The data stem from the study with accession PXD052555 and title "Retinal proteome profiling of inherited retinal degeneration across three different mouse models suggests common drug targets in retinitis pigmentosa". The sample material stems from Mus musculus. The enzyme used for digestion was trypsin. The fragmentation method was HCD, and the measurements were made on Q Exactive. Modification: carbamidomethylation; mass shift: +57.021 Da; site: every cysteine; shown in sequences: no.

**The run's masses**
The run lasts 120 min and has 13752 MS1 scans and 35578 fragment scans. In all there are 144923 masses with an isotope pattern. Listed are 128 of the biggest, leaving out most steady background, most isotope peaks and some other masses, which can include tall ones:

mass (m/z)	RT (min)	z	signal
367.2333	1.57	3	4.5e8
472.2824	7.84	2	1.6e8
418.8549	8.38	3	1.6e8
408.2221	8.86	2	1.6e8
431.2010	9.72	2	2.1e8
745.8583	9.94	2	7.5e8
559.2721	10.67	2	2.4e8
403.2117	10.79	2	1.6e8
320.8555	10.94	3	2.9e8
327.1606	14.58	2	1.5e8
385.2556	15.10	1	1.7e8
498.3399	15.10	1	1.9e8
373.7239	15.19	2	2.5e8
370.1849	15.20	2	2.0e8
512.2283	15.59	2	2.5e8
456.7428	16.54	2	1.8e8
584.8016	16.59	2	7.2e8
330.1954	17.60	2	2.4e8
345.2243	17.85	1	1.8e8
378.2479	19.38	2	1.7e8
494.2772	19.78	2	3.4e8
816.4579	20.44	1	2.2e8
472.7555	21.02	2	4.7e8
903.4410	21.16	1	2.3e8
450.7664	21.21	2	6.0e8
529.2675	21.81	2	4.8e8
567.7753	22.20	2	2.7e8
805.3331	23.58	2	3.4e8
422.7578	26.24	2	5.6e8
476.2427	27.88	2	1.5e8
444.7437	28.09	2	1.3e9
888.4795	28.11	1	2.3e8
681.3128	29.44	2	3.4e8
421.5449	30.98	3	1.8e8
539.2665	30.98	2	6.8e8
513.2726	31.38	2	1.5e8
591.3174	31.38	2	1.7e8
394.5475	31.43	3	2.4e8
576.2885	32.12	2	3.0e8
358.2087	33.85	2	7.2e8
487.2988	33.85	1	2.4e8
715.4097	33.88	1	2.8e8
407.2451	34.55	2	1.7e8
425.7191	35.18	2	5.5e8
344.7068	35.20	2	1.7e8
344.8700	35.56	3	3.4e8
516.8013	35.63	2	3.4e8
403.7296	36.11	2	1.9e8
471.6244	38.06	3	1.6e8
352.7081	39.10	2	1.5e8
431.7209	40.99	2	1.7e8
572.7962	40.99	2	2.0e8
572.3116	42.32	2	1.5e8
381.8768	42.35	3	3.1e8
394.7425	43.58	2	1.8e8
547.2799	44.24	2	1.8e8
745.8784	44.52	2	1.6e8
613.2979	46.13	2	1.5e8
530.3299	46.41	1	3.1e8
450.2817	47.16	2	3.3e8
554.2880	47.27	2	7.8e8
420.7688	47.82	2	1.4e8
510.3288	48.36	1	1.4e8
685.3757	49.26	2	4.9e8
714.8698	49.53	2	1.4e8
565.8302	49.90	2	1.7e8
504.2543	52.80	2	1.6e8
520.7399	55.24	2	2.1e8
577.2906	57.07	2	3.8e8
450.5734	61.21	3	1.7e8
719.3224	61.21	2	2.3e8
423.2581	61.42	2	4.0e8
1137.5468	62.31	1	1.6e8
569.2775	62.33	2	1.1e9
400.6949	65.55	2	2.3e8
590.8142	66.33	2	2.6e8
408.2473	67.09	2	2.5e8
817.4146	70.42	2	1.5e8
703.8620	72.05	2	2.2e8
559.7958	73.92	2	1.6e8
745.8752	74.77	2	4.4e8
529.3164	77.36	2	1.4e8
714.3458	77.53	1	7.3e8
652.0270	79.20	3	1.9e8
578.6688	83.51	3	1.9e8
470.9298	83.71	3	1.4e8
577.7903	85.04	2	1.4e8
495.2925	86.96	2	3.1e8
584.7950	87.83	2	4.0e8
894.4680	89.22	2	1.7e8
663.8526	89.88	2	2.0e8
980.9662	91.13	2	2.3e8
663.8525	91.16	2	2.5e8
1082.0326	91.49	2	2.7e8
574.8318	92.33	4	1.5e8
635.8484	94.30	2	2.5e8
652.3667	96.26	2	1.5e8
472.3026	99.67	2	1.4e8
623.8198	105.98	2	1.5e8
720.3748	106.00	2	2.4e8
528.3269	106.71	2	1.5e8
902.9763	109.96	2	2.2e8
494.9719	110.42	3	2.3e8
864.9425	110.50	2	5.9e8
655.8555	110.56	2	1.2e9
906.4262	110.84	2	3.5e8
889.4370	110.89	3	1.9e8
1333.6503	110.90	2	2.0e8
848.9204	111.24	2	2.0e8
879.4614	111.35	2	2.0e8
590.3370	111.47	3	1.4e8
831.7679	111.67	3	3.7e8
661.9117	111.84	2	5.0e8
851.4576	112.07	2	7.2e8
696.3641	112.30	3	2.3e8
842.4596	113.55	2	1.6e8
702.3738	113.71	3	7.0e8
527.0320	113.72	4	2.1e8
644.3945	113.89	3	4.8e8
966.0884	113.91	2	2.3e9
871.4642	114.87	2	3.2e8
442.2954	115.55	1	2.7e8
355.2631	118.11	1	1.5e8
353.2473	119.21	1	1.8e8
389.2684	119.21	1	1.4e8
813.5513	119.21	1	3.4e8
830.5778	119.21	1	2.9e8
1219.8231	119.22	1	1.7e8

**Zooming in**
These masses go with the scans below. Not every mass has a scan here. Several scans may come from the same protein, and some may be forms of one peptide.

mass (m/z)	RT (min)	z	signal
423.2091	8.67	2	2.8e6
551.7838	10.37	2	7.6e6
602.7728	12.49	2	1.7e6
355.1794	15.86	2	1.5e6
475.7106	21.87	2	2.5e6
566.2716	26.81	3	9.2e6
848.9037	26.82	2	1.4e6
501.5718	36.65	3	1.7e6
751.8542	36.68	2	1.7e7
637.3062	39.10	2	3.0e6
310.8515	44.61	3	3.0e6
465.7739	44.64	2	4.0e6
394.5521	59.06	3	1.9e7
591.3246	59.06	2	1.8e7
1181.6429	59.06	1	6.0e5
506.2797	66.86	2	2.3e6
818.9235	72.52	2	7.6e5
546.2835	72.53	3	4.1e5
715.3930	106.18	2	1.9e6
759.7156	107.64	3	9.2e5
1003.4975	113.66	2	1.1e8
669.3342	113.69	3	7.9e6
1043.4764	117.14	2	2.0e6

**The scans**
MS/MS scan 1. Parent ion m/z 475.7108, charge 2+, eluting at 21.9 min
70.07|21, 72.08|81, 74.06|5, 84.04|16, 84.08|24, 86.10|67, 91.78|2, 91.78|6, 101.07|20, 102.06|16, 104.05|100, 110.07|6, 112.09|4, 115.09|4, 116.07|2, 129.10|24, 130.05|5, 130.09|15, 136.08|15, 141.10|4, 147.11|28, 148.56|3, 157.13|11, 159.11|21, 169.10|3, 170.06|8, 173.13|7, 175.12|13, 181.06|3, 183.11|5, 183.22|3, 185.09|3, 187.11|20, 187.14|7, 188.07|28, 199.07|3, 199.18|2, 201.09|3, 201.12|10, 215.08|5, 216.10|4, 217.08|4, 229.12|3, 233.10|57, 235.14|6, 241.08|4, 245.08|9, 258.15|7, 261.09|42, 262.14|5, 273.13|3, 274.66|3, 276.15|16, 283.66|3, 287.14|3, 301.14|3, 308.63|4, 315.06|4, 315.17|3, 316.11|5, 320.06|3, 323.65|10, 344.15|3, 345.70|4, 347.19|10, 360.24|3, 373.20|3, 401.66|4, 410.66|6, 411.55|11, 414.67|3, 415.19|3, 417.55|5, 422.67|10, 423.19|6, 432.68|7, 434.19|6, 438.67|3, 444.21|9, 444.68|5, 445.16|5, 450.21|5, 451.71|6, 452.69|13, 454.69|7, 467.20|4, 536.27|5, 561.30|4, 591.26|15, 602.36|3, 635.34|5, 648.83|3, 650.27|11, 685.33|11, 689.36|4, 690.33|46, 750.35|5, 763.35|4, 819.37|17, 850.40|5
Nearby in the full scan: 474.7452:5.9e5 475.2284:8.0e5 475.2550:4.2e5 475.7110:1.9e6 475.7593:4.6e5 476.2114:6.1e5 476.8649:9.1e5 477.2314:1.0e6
Annotation:
y_1	147.11
y_2	276.15
y_3	347.19
y_5	591.26
y_6	690.33
y_7	819.37
b_2	261.09
y_1-H2O	129.10
y_1-NH3	130.09
y_2-H2O	258.15
a_2	233.10
precursor-NH3++	467.20
internal DEA	316.11
internal EVD	344.15
imm. V	72.08
imm. E-H2O	84.04
imm. K-NH3	84.08
imm. E	102.06
imm. M	104.05
Sequence: MEVDEAEK
Match probability: 99%
Also possible: none found
Source protein: 26S proteasome non-ATPase regulatory subunit 1 (Psmd1, Q3TXS7)

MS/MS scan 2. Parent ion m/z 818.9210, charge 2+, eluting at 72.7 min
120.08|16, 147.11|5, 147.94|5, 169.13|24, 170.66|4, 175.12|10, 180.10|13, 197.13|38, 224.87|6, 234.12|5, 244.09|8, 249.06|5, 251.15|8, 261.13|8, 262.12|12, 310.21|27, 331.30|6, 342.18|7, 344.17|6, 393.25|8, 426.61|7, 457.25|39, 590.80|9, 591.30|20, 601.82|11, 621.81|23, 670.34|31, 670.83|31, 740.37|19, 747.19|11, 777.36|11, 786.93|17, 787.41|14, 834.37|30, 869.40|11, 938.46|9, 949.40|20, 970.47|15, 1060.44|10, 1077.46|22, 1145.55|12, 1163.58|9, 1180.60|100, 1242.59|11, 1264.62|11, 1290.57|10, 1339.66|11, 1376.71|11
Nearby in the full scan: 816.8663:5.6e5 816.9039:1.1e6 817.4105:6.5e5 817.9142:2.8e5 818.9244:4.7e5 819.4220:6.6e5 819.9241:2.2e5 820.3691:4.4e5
Annotation:
y_1	175.12
y_8	740.37
y_10	970.47
y_12	1180.60
y_12++	590.80
b_2	197.13
b_3	310.21
b_4	457.25
y_12-NH3	1163.58
b_4-CH4SO	393.25
a_2	169.13
precursor-CH4SO++	786.93
Sequence: PVLM(ox)PLTEGPGAEGPR
Match probability: 90%
Also possible: none found
Source protein: Transcription intermediary factor 1-beta (Trim28, Q62318)

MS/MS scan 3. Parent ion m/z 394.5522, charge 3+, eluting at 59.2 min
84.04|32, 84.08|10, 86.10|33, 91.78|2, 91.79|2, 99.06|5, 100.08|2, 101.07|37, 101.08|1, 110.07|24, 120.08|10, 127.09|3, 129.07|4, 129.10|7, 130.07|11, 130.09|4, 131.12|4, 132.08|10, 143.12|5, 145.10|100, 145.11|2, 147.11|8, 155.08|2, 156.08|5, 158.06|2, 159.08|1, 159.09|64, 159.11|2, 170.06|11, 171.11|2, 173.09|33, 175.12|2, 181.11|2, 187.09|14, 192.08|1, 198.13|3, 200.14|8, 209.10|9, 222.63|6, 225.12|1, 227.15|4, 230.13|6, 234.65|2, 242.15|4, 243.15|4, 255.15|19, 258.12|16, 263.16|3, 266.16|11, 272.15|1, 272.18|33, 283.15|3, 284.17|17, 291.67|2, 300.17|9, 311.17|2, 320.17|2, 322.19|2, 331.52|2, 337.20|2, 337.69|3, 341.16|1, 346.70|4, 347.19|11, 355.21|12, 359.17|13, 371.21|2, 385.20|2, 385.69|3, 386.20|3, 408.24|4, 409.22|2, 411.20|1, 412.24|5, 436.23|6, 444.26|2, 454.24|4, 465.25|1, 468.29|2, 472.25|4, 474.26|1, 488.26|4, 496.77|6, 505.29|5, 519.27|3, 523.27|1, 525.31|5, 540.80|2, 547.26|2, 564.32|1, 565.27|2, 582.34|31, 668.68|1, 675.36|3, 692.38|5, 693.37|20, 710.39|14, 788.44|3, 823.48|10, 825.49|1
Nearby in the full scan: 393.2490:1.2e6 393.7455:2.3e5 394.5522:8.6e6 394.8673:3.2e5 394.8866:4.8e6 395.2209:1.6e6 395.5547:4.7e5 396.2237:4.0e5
Annotation:
y_1	147.11
y_2	284.17
y_3	355.21
y_4	468.29
y_4++	234.65
y_5	525.31
y_5++	263.16
y_6	582.34
y_6++	291.67
y_7	710.39
y_8	823.48
y_8++	412.24
y_9++	505.29
y_10++	540.80
b_2	173.09
b_3	359.17
b_4	472.25
y_1-H2O	129.10
y_1-NH3	130.09
y_2-H2O	266.16
y_3-H2O	337.20
y_7-NH3	693.37
y_7-NH3++	347.19
y_9-NH3++	496.77
b_2-H2O	155.08
b_3-H2O	341.16
b_4-H2O	454.24
a_2	145.10
a_4	444.26
internal GL-CO	143.12
internal GL	171.11
internal AH-CO	181.11
internal AH	209.10
internal AW-CO	230.13
internal LQ	242.15
internal AW	258.12
internal WL-CO	272.18
internal WL	300.17
internal LAH	322.19
internal AWL	371.21
imm. Q-NH3	84.04
imm. K-NH3	84.08
imm. L/I	86.10
imm. Q	101.07
imm. H	110.07
imm. W	159.09
Sequence: TAWLQGGLAHK
Match probability: 99%
Also possible: none found
Source protein: Rod outer segment membrane protein 1 (Rom1, P32958)

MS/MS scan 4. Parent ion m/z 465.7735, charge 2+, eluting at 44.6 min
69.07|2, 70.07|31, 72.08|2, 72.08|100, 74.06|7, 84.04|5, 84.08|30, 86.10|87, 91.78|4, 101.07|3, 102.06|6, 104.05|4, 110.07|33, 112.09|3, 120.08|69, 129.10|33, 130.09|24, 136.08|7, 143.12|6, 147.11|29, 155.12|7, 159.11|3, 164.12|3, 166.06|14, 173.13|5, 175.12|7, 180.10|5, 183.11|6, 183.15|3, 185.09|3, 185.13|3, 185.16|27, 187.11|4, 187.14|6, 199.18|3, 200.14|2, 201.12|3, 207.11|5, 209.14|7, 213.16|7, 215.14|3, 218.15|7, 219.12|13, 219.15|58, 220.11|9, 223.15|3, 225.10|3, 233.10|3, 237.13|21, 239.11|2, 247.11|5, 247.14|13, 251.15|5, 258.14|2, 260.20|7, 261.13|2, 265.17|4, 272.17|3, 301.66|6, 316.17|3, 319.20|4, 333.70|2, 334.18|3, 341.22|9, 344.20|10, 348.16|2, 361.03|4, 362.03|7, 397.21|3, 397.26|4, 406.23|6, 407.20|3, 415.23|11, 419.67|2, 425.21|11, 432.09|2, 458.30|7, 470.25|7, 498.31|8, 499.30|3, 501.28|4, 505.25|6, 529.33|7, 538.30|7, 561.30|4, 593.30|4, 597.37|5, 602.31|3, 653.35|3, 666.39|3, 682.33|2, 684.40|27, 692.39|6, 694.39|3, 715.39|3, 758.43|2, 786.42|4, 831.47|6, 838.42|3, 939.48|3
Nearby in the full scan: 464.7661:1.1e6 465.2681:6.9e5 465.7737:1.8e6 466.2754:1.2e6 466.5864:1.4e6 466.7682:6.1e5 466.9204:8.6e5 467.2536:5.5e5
Annotation:
y_1	147.11
y_2	260.20
y_3	397.26
y_4	498.31
y_5	597.37
y_6	684.40
y_7	831.47
b_2	247.14
b_3	334.18
y_1-H2O	129.10
y_1-NH3	130.09
y_6-H2O	666.39
y_6-H2O++	333.70
b_3-H2O	316.17
b_4-H2O	415.23
b_6-H2O	653.35
a_2	219.15
internal SV-CO	159.11
internal VT-CO	173.13
internal VT-H2O	183.11
internal SV	187.11
internal VT	201.12
internal HI-CO	223.15
internal TH	239.11
internal HI	251.15
internal SVTH	425.21
imm. V	72.08
imm. T	74.06
imm. K-NH3	84.08
imm. L/I	86.10
imm. H	110.07
imm. F	120.08
Sequence: VFSVTHIK
Match probability: 99%
Also possible: none found
Source protein: Synaptic vesicle glycoprotein 2A (Sv2a, Q9JIS5)

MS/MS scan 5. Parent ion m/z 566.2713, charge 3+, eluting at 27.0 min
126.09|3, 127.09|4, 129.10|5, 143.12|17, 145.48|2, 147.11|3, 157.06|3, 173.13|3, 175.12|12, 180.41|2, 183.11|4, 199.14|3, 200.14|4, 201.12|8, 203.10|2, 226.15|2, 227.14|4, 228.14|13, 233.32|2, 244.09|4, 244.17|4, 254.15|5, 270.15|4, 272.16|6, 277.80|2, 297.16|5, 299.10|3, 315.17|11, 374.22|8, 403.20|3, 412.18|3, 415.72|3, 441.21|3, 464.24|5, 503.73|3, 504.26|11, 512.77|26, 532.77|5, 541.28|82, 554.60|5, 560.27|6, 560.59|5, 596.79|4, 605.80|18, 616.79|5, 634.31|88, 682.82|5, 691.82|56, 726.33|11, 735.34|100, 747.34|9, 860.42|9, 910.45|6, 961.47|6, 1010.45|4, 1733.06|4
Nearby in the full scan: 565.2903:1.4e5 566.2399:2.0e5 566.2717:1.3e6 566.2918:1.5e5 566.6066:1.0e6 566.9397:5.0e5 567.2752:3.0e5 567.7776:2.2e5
Annotation:
y_1	175.12
y_3	374.22
y_5	560.27
y_8++	415.72
y_9++	464.24
y_10++	512.77
y_11++	541.28
y_12++	605.80
y_13++	634.31
y_14++	691.82
y_15++	735.34
b_3	228.14
b_4	315.17
y_9-NH3	910.45
y_10-NH3++	504.26
y_11-NH3++	532.77
y_12-H2O++	596.79
y_14-H2O++	682.82
y_15-H2O++	726.33
b_4-H2O	297.16
b_5-H2O	412.18
a_3	200.14
precursor-NH3+++	560.59
internal LS-CO	173.13
internal LS-H2O	183.11
internal LS	201.12
internal GEG	244.09
Sequence: GGLSDGEGPPGGRGEAQR
Match probability: 99%
Also possible: none found
Source protein: Synaptic vesicle glycoprotein 2A (Sv2a, Q9JIS5)

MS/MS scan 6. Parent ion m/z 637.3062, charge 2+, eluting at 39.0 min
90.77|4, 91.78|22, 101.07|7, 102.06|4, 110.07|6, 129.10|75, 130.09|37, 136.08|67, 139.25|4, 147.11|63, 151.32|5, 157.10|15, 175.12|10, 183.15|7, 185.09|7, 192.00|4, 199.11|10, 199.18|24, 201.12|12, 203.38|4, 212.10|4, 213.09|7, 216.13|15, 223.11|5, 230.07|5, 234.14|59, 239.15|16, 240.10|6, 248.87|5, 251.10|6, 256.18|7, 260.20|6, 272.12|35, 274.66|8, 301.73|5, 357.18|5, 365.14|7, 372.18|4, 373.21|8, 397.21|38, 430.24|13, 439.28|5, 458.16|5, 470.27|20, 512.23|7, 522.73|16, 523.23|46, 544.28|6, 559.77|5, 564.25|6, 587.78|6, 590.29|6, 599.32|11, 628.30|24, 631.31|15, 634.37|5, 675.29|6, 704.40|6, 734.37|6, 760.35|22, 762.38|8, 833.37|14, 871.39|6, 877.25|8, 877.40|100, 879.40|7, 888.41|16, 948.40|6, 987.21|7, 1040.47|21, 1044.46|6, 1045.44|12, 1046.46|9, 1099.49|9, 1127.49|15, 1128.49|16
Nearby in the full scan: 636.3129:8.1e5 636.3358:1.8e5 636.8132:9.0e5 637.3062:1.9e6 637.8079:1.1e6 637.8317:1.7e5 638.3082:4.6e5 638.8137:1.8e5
Annotation:
y_1	147.11
y_2	234.14
y_3	397.21
y_4	512.23
y_5	675.29
y_9++	587.78
b_2	256.18
b_4	470.27
b_5	599.32
b_6	762.38
b_7	877.40
b_8	1040.47
b_9	1127.49
b_9++	564.25
y_1-H2O	129.10
y_1-NH3	130.09
y_2-H2O	216.13
b_2-NH3	239.15
precursor-H2O++	628.30
internal YS-CO	223.11
internal YS	251.10
imm. E	102.06
imm. Y	136.08
b_9 M+1	1128.49
Sequence: VRVDEYDYSK
Match probability: 99%
Also possible: none found
Source protein: Succinate dehydrogenase [ubiquinone] flavoprotein subunit, mitochondrial (Sdha, Q8K2B3)

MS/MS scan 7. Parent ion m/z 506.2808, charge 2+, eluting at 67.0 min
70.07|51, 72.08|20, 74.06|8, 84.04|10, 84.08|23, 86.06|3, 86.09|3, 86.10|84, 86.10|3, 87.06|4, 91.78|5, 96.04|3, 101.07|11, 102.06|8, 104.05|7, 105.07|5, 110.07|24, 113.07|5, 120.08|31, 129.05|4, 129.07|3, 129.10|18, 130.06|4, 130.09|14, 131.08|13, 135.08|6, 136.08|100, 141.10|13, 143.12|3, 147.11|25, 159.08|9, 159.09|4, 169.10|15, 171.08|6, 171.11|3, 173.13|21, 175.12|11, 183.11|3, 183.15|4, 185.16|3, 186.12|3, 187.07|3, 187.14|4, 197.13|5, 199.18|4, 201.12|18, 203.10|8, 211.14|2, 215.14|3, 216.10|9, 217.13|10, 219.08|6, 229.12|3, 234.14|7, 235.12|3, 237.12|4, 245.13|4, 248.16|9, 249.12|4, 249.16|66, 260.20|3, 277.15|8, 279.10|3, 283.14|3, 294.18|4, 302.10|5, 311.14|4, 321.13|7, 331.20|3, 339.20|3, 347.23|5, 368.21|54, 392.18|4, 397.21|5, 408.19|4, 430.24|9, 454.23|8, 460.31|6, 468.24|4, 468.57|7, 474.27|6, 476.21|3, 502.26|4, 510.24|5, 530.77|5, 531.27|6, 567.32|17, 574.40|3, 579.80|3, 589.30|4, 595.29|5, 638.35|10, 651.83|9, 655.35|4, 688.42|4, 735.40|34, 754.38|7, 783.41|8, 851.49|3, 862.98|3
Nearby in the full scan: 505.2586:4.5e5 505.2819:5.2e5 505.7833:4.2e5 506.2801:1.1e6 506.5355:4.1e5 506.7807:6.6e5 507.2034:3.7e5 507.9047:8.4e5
Annotation:
y_1	147.11
y_2	234.14
y_3	397.21
y_4	454.23
y_5	567.32
y_6	638.35
y_7	735.40
y_7++	368.21
b_2	277.15
y_1-H2O	129.10
y_1-NH3	130.09
a_2	249.16
internal PA-CO	141.10
internal LG-CO	143.12
internal PA	169.10
internal LG	171.11
internal LP-CO	183.15
internal LP	211.14
internal PALG	339.20
internal PALGY	502.26
internal PALGYS	589.30
imm. P	70.07
imm. K-NH3	84.08
imm. L/I	86.10
imm. Y	136.08
Sequence: YLPALGYSK
Match probability: 99%
Also possible: none found
Source protein: Tyrosine--tRNA ligase, cytoplasmic (Yars1, Q91WQ3)
Probably mixed in: GTYDILVTK (2+), giving b_2 159.08, y_2 248.16, y_3 347.23, y_4 460.31, y_6 688.42, y_7 851.49

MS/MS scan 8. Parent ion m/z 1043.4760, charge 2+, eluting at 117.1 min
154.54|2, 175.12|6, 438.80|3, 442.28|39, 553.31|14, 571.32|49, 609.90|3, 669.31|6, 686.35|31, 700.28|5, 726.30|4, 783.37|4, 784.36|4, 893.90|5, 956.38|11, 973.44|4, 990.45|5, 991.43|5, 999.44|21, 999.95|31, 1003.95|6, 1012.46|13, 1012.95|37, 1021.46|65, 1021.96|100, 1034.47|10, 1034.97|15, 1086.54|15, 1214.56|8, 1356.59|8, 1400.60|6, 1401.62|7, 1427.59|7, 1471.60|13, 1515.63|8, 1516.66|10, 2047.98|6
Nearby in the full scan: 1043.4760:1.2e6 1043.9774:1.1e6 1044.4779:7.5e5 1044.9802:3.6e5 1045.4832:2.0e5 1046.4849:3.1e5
Annotation:
y_1	175.12
y_4	442.28
y_5	571.32
y_6	686.35
y_10	1086.54
b_13	1515.63
y_5-H2O	553.31
y_6-NH3	669.31
precursor-H2O++	1034.47
precursor-NH3++	1034.97
Sequence: VNPT(ph)VFFDITADDEPLGR
Match probability: 70%
Also possible: something else (30%)
Source protein: Peptidyl-prolyl cis-trans isomerase A (Ppia, P17742), if the peptide is right

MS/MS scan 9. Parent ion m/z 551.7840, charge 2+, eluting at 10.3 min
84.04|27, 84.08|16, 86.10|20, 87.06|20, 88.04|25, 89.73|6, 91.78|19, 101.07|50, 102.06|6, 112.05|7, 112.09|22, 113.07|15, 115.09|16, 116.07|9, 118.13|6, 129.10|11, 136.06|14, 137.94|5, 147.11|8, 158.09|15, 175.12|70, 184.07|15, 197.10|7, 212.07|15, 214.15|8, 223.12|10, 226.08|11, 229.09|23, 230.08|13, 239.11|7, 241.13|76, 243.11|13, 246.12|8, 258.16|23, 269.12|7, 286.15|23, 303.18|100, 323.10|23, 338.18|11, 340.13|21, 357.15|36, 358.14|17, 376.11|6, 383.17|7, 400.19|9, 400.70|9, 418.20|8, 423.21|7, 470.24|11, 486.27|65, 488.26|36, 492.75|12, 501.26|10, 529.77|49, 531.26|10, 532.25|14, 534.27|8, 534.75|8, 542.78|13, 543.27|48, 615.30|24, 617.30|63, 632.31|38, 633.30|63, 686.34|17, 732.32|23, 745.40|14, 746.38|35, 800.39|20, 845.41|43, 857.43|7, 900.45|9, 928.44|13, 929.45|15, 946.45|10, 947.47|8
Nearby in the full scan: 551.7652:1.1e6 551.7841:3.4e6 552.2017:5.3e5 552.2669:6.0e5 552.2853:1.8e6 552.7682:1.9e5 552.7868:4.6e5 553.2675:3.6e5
Annotation:
y_1	175.12
y_2	303.18
y_4	488.26
y_5	617.30
y_6	732.32
y_7	845.41
y_7++	423.21
y_8++	501.26
b_2	258.16
b_4	486.27
b_5	615.30
b_6	686.34
b_7	800.39
b_7++	400.70
b_8	928.44
y_1-NH3	158.09
y_2-NH3	286.15
y_3-NH3	400.19
y_8-NH3++	492.75
b_2-NH3	241.13
a_8	900.45
precursor-H2O++	542.78
precursor-NH3++	543.27
internal NQ	243.11
imm. E-H2O	84.04
imm. L/I	86.10
imm. N	87.06
imm. D	88.04
imm. Q	101.07
imm. E	102.06
imm. R-NH3	112.09
b_8 M+1	929.45
Sequence: TRIDEANQR
Match probability: 99%
Also possible: none found
Source protein: Synaptosomal-associated protein 25 (Snap25, P60879)

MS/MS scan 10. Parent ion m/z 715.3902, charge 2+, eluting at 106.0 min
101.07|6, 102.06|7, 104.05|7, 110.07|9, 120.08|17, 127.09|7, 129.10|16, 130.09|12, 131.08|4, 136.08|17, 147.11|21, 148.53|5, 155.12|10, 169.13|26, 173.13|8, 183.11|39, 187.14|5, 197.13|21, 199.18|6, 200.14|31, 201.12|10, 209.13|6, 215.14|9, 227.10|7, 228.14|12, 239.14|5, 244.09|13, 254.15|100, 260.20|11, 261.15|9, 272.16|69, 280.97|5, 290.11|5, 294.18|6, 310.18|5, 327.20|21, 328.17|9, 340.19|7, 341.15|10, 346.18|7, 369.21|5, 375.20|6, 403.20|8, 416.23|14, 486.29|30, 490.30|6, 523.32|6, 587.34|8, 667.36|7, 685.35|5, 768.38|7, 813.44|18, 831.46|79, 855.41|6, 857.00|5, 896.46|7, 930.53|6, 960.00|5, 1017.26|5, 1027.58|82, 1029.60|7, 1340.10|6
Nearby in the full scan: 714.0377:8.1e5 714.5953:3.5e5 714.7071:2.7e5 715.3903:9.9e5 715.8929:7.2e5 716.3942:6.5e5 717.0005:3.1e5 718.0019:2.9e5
Annotation:
y_1	147.11
y_2	260.20
y_4	486.29
y_5	587.34
y_7	831.46
y_7++	416.23
y_8	930.53
y_9	1027.58
b_2	201.12
b_3	272.16
b_4	403.20
y_1-H2O	129.10
y_1-NH3	130.09
b_2-H2O	183.11
b_3-H2O	254.15
a_2	173.13
a_4	375.20
internal PV-CO	169.13
internal PV	197.13
internal PE	227.10
internal PVP	294.18
internal MPV	328.17
internal PEL	340.19
internal PFT	346.18
imm. E	102.06
imm. M	104.05
imm. F	120.08
Sequence: LSAMPVPFTPELK
Match probability: 99%
Also possible: none found
Source protein: High mobility group nucleosome-binding domain-containing protein 5 (Hmgn5, Q9JL35)

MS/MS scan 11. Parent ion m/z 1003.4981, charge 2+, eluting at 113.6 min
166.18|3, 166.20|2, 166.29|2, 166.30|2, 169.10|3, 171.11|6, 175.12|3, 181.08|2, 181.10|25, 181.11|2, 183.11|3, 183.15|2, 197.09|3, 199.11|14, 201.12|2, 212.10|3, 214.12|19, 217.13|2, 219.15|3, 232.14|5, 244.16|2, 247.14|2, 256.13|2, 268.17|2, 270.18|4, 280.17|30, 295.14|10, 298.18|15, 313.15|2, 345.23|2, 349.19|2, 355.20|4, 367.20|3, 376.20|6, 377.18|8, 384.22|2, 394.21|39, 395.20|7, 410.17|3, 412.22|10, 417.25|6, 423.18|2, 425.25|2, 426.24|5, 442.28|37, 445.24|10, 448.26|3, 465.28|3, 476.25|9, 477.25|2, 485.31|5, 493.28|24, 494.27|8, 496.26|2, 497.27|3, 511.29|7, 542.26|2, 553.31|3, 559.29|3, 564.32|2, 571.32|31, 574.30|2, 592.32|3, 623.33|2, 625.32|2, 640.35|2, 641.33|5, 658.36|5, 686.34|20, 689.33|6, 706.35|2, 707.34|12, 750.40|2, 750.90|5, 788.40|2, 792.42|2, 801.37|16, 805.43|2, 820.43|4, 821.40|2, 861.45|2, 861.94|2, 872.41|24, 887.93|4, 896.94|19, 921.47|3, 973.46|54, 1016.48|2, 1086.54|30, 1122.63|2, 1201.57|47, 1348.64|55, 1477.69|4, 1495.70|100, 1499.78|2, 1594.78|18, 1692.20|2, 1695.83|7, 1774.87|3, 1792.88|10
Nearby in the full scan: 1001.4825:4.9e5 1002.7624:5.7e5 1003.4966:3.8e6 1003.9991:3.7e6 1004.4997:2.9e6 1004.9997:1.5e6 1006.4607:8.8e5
Annotation:
y_1	175.12
y_2	232.14
y_3	345.23
y_4	442.28
y_5	571.32
y_6	686.34
y_7	801.37
y_8	872.41
y_9	973.46
y_10	1086.54
y_11	1201.57
y_12	1348.64
y_13	1495.70
y_14	1594.78
y_15	1695.83
y_16	1792.88
y_16++	896.94
b_2	214.12
b_4	412.22
b_5	511.29
b_6	658.36
b_7	805.43
y_4-NH3	425.25
y_5-H2O	553.31
y_13-H2O	1477.69
y_16-H2O++	887.93
b_2-NH3	197.09
b_4-H2O	394.21
b_5-H2O	493.28
b_5-NH3	494.27
b_6-H2O	640.35
b_6-NH3	641.33
b_7-NH3	788.40
a_4	384.22
internal LG	171.11
internal PT-H2O	181.10
internal TV-H2O	183.11
internal PT	199.11
internal TV	201.12
internal NP	212.10
internal VF-CO	219.15
internal VF	247.14
internal PLG	268.17
internal PTV-H2O	280.17
internal NPT-H2O	295.14
internal PTV	298.18
internal NPT	313.15
internal FFD	410.17
internal PTVF	445.24
internal PTVFFD	707.34
Sequence: VNPTVFFDITADDEPLGR
Match probability: 99%
Also possible: none found
Source protein: Peptidyl-prolyl cis-trans isomerase A (Ppia, P17742)

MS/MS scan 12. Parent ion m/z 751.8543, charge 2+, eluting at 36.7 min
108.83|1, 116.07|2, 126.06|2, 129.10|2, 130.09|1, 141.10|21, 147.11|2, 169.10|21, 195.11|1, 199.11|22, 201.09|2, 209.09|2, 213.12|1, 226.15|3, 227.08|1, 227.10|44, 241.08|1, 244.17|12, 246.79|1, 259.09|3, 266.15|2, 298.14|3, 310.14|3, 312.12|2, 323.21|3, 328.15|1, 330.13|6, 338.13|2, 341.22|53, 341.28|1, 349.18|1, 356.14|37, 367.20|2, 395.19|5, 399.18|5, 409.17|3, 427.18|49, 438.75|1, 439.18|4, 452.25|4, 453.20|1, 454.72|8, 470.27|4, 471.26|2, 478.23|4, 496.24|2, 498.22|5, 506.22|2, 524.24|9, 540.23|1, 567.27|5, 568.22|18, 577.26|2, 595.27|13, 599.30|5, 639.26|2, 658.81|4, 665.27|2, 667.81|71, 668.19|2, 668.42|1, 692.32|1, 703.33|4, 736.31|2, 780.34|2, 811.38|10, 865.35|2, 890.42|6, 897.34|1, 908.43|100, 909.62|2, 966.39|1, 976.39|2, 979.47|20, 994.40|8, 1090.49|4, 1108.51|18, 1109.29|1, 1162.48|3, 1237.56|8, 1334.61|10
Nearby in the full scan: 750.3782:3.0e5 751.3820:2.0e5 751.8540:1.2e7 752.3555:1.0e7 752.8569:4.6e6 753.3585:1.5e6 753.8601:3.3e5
Annotation:
y_1	147.11
y_2	244.17
y_3	341.22
y_4	470.27
y_5	599.30
y_7	811.38
y_8	908.43
y_8++	454.72
y_9	979.47
y_10	1108.51
y_11	1237.56
y_12	1334.61
y_12++	667.81
y_13++	703.33
b_2	169.10
b_3	266.15
b_4	395.19
b_5	524.24
b_6	595.27
b_7	692.32
b_11	1162.48
y_1-H2O	129.10
y_1-NH3	130.09
y_2-H2O	226.15
y_3-H2O	323.21
y_4-H2O	452.25
y_8-H2O	890.42
y_10-H2O	1090.49
y_12-H2O++	658.81
b_5-H2O	506.22
b_6-H2O	577.26
a_2	141.10
a_4	367.20
a_5	496.24
a_6	567.27
internal PP	195.11
internal PE-CO	199.11
internal EA	201.09
internal PE-H2O	209.09
internal PE	227.10
internal EE-H2O	241.08
internal EE	259.09
internal APE	298.14
internal PPD	310.14
internal EEA-H2O	312.12
internal EEA	330.13
internal PEE-H2O	338.13
internal PEE	356.14
internal APEE	427.18
internal PPDE	439.18
internal EEPP	453.20
internal PPDEE	568.22
Sequence: PAPEEAPPDEEPPK
Match probability: 99%
Also possible: none found
Source protein: Rod outer segment membrane protein 1 (Rom1, P32958)

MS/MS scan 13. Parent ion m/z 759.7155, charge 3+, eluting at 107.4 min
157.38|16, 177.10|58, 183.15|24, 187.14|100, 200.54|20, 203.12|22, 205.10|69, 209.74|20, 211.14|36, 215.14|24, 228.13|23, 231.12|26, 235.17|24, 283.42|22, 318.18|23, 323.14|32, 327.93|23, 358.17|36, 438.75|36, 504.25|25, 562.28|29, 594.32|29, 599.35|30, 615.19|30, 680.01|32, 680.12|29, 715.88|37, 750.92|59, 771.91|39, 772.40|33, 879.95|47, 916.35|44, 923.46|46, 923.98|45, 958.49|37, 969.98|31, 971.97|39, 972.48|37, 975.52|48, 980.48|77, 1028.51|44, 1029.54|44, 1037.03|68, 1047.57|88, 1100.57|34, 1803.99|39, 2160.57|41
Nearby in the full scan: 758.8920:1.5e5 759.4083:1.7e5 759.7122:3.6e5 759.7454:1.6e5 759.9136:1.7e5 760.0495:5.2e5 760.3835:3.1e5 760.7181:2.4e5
Annotation:
y_9	958.49
y_10	1029.54
y_11	1100.57
y_15++	771.91
y_17++	879.95
y_18++	923.46
y_19++	980.48
y_20++	1037.03
b_2	205.10
b_3	318.18
y_19-NH3++	971.97
y_20-NH3++	1028.51
a_2	177.10
Sequence: GFLNSSELSELAAGPDREGSLK
Match probability: 90%
Also possible: none found
Source protein: Elongation factor Ts, mitochondrial (Tsfm, Q9CZR8)

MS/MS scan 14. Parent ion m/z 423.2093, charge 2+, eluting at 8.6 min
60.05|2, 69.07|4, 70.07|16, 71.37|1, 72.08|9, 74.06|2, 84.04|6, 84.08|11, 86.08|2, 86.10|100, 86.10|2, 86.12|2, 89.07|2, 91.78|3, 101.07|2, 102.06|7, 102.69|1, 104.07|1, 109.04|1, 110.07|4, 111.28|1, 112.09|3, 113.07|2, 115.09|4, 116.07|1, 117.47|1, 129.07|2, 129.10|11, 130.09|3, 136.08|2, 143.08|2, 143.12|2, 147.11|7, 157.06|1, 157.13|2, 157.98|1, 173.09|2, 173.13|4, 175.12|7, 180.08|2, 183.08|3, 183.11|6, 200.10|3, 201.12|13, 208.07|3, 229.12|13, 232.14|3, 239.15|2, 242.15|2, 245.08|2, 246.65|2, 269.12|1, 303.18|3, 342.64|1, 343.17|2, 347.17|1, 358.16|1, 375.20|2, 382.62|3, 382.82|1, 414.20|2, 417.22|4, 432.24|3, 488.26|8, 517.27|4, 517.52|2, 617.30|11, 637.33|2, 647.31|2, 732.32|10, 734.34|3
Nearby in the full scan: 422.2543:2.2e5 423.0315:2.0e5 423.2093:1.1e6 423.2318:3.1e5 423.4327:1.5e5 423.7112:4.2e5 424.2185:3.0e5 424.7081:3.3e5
Compared with scan 9, the neutral mass is about 257.15 Da lighter. Shared peaks include that scan's y_1, y_2, y_4, y_5 and y_6. Moved by the same mass: scan 9's b_4 to 229.12 (b_2 here), b_5 to 358.16 (b_3 here).
Annotation:
y_1	175.12
y_2	303.18
y_3	417.22
y_4	488.26
y_5	617.30
y_6	732.32
b_2	229.12
b_3	358.16
a_2	201.12
precursor-H2O++	414.20
internal DE	245.08
imm. E-H2O	84.04
imm. L/I	86.10
imm. Q	101.07
imm. E	102.06
imm. R-NH3	112.09
Sequence: IDEANQR
Match probability: 99%
Also possible: none found
Source protein: Synaptosomal-associated protein 25 (Snap25, P60879)

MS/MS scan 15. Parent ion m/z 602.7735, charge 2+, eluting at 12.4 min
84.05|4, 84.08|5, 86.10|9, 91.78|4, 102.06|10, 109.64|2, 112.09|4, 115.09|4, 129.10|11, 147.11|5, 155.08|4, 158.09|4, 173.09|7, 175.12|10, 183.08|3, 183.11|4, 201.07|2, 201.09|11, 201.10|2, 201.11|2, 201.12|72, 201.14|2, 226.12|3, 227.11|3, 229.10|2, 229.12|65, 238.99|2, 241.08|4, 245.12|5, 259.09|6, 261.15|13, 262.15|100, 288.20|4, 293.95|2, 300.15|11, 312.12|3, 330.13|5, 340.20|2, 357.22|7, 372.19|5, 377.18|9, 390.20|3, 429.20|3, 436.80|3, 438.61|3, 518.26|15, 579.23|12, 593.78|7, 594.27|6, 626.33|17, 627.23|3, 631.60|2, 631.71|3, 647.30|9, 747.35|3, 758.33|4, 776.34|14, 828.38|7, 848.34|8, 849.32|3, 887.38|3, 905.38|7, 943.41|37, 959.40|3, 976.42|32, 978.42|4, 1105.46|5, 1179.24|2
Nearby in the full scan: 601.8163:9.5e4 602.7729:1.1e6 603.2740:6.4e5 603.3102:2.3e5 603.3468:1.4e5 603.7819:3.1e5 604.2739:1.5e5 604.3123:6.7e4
Annotation:
y_1	147.11
y_2	261.15
y_3	390.20
y_5	518.26
y_6	647.30
y_7	776.34
y_8	905.38
y_9	976.42
y_10	1105.46
b_2	229.12
b_3	300.15
b_4	429.20
y_1-H2O	129.10
y_3-H2O	372.19
y_7-H2O	758.33
y_8-H2O	887.38
y_9-NH3	959.40
a_2	201.12
internal EA-CO	173.09
internal EA-H2O	183.08
internal EA	201.09
internal EE-H2O	241.08
internal EE	259.09
internal EAE-H2O	312.12
internal EAE	330.13
imm. E-H2O	84.05
imm. K-NH3	84.08
imm. E	102.06
Sequence: VEAEEEGAENK
Match probability: 90%
Also possible: none found
Source protein: High mobility group nucleosome-binding domain-containing protein 5 (Hmgn5, Q9JL35)
Probably mixed in: ISRPGDSDDSR (2+), giving y_1 175.12, y_2 262.15, b_3 357.22, y_3 377.18, y_5 579.23, b_6 626.33, b_8 828.38, y_8 848.34, b_9 943.41

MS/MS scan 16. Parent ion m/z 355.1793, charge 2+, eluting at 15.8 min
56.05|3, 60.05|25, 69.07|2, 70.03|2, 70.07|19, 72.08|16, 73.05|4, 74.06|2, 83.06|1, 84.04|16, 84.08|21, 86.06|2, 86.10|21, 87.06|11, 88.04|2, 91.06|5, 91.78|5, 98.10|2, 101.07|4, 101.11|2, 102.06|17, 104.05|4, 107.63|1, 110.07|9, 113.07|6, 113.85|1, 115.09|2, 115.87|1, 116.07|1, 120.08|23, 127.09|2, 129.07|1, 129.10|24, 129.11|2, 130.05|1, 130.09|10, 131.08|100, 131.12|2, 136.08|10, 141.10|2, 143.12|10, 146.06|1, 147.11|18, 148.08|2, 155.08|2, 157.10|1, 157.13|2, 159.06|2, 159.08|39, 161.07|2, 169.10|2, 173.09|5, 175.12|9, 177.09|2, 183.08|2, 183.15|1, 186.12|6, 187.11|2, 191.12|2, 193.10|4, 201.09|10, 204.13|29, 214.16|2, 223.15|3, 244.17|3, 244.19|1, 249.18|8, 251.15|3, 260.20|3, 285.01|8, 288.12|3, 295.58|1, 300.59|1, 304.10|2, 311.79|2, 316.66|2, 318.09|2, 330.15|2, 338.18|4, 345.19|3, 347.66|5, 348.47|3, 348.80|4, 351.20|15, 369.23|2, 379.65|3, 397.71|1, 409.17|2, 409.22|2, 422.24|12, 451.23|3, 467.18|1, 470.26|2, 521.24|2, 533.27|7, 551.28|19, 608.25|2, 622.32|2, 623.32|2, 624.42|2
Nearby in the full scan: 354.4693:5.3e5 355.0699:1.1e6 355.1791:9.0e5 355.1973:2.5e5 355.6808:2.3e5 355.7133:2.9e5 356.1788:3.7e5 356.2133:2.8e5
Annotation:
y_1	147.11
y_2	204.13
y_3	351.20
y_4	422.24
y_5	551.28
y_6	622.32
b_2	159.08
b_3	288.12
y_1-H2O	129.10
y_1-NH3	130.09
y_2-H2O	186.12
y_2-NH3	187.11
y_5-H2O	533.27
a_1	60.05
a_2	131.08
internal AE-CO	173.09
internal AE-H2O	183.08
internal AE	201.09
imm. E-H2O	84.04
imm. K-NH3	84.08
imm. K	101.11
imm. E	102.06
imm. F	120.08
Sequence: SAEAFGK
Match probability: 99%
Also possible: none found
Source protein: Transcription intermediary factor 1-beta (Trim28, Q62318)

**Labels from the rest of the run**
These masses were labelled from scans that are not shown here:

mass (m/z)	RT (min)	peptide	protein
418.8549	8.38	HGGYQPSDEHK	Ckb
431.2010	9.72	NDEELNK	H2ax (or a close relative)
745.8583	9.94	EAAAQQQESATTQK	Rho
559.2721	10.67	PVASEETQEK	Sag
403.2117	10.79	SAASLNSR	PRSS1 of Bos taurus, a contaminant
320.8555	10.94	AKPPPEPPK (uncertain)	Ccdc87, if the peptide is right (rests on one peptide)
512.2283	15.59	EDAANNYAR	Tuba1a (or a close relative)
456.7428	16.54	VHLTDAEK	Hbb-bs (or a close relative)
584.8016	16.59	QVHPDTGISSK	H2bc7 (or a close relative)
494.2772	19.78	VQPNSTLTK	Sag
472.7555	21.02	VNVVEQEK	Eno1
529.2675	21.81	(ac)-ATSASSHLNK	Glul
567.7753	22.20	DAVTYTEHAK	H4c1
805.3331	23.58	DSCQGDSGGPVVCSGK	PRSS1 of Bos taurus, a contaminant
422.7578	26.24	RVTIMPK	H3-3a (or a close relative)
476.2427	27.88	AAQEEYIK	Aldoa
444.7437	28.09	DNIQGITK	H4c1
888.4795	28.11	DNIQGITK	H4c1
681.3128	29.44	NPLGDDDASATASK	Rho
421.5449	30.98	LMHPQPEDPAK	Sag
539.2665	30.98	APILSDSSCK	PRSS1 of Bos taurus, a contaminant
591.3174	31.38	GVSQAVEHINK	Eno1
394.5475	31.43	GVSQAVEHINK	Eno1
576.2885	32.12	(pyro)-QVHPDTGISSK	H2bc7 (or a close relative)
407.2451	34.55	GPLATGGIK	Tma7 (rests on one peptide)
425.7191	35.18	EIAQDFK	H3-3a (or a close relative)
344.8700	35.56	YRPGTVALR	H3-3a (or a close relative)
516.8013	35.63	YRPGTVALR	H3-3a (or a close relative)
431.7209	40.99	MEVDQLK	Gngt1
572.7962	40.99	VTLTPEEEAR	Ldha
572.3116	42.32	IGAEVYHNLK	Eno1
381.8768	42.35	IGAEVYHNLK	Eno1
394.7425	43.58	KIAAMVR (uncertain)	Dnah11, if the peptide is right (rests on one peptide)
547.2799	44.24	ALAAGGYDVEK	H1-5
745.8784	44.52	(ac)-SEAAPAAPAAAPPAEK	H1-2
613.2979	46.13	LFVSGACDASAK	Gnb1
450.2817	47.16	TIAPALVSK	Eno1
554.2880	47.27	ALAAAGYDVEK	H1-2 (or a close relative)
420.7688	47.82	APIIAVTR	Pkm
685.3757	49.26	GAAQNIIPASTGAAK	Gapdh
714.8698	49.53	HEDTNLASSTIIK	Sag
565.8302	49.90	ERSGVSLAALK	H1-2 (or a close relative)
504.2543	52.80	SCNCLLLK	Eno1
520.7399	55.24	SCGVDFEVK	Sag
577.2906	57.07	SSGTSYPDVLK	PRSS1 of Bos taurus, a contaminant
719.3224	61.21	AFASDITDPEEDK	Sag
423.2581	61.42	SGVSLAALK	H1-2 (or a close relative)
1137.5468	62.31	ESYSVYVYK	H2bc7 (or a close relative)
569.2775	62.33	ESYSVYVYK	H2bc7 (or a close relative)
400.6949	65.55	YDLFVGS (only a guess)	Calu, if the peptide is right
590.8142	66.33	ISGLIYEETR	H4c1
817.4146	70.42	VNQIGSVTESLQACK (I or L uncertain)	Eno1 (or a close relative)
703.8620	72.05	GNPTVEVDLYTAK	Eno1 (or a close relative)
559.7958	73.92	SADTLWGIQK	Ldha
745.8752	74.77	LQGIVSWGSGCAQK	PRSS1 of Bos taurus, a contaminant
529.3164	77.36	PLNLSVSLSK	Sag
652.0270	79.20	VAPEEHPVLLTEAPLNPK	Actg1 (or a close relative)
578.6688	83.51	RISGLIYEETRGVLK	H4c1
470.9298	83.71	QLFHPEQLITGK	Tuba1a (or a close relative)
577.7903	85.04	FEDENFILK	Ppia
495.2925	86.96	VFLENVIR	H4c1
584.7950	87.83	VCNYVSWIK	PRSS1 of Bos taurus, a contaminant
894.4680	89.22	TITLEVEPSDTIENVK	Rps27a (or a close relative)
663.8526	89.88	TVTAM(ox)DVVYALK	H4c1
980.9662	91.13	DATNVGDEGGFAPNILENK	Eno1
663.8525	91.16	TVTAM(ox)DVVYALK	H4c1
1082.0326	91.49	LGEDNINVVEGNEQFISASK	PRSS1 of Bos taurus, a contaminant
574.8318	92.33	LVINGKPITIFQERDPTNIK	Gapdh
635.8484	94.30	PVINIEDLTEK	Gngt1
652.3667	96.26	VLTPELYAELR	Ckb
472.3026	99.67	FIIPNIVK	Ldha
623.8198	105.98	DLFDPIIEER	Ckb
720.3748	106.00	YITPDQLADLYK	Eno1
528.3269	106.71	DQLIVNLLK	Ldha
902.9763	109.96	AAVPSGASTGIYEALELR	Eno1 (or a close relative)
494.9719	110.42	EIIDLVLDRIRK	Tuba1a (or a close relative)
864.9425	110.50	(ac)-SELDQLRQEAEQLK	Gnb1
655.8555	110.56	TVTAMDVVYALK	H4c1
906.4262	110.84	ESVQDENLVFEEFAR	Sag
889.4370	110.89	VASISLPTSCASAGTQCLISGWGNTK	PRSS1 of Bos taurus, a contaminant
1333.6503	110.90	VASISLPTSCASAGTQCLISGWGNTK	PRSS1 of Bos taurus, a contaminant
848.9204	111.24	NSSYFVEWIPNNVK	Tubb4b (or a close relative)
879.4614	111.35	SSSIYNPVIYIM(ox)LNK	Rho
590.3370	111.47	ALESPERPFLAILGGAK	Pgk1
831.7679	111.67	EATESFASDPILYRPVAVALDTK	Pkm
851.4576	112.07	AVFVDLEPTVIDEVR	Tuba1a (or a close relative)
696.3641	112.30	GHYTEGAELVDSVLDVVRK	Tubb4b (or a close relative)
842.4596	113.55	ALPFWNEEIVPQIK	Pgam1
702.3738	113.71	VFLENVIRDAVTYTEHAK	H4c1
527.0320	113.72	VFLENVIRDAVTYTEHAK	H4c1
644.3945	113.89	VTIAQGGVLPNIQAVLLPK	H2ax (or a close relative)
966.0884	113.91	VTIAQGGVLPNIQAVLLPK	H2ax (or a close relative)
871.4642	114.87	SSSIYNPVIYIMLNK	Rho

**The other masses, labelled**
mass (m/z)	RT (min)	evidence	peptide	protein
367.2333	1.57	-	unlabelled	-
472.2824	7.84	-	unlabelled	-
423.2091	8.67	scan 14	IDEANQR	Snap25
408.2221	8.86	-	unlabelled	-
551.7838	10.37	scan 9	TRIDEANQR	Snap25
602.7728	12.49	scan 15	VEAEEEGAENK	Hmgn5
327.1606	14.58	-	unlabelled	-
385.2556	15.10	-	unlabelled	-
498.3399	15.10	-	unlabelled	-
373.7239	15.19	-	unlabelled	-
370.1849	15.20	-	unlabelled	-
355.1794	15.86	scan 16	SAEAFGK	Trim28
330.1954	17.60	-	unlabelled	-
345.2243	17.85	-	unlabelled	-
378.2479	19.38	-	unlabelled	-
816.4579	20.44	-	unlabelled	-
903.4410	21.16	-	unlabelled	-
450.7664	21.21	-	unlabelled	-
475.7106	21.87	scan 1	MEVDEAEK	Psmd1
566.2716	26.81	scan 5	GGLSDGEGPPGGRGEAQR	Sv2a
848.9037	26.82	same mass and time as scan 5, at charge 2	GGLSDGEGPPGGRGEAQR	Sv2a
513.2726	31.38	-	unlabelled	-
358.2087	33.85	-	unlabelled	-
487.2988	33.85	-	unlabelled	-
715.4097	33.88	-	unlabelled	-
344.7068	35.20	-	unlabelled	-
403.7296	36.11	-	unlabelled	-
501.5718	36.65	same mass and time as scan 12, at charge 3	PAPEEAPPDEEPPK	Rom1
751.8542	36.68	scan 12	PAPEEAPPDEEPPK	Rom1
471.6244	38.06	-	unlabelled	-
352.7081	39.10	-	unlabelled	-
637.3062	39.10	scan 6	VRVDEYDYSK	Sdha
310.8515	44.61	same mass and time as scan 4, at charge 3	VFSVTHIK	Sv2a
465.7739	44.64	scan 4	VFSVTHIK	Sv2a
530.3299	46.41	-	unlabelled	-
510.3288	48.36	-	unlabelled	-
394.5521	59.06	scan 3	TAWLQGGLAHK	Rom1
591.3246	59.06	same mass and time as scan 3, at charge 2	TAWLQGGLAHK	Rom1
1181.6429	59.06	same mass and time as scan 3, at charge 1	TAWLQGGLAHK	Rom1
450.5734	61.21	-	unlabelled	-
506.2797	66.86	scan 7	YLPALGYSK	Yars1
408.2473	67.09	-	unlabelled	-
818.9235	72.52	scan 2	PVLM(ox)PLTEGPGAEGPR	Trim28
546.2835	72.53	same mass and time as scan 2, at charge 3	PVLM(ox)PLTEGPGAEGPR	Trim28
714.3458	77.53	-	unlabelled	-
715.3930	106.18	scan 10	LSAMPVPFTPELK	Hmgn5
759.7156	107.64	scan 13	GFLNSSELSELAAGPDREGSLK	Tsfm
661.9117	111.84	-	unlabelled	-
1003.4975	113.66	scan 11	VNPTVFFDITADDEPLGR	Ppia
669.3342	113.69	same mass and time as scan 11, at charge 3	VNPTVFFDITADDEPLGR	Ppia
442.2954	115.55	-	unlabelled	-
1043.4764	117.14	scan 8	VNPT(ph)VFFDITADDEPLGR (uncertain)	Ppia, if the peptide is right
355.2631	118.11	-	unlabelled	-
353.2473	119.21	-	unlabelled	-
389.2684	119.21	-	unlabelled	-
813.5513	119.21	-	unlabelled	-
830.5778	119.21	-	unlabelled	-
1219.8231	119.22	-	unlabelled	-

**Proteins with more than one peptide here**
- Scans 2 and 16: 2 peptides of Transcription intermediary factor 1-beta (Trim28, Q62318). These scans cover residues 402-408 and 576-591 of its 834 residues.
- Scans 3 and 12: 2 peptides of Rod outer segment membrane protein 1 (Rom1, P32958). These scans cover residues 321-345 of its 351 residues.
- Scans 4 and 5: 2 peptides of Synaptic vesicle glycoprotein 2A (Sv2a, Q9JIS5). These scans cover residues 124-141 and 391-398 of its 742 residues.
- Scans 9 and 14: 2 peptides of Synaptosomal-associated protein 25 (Snap25, P60879). These scans cover residues 190-198 of its 206 residues.
- Scans 10 and 15: 2 peptides of High mobility group nucleosome-binding domain-containing protein 5 (Hmgn5, Q9JL35). These scans cover residues 21-33 and 381-391 of its 406 residues.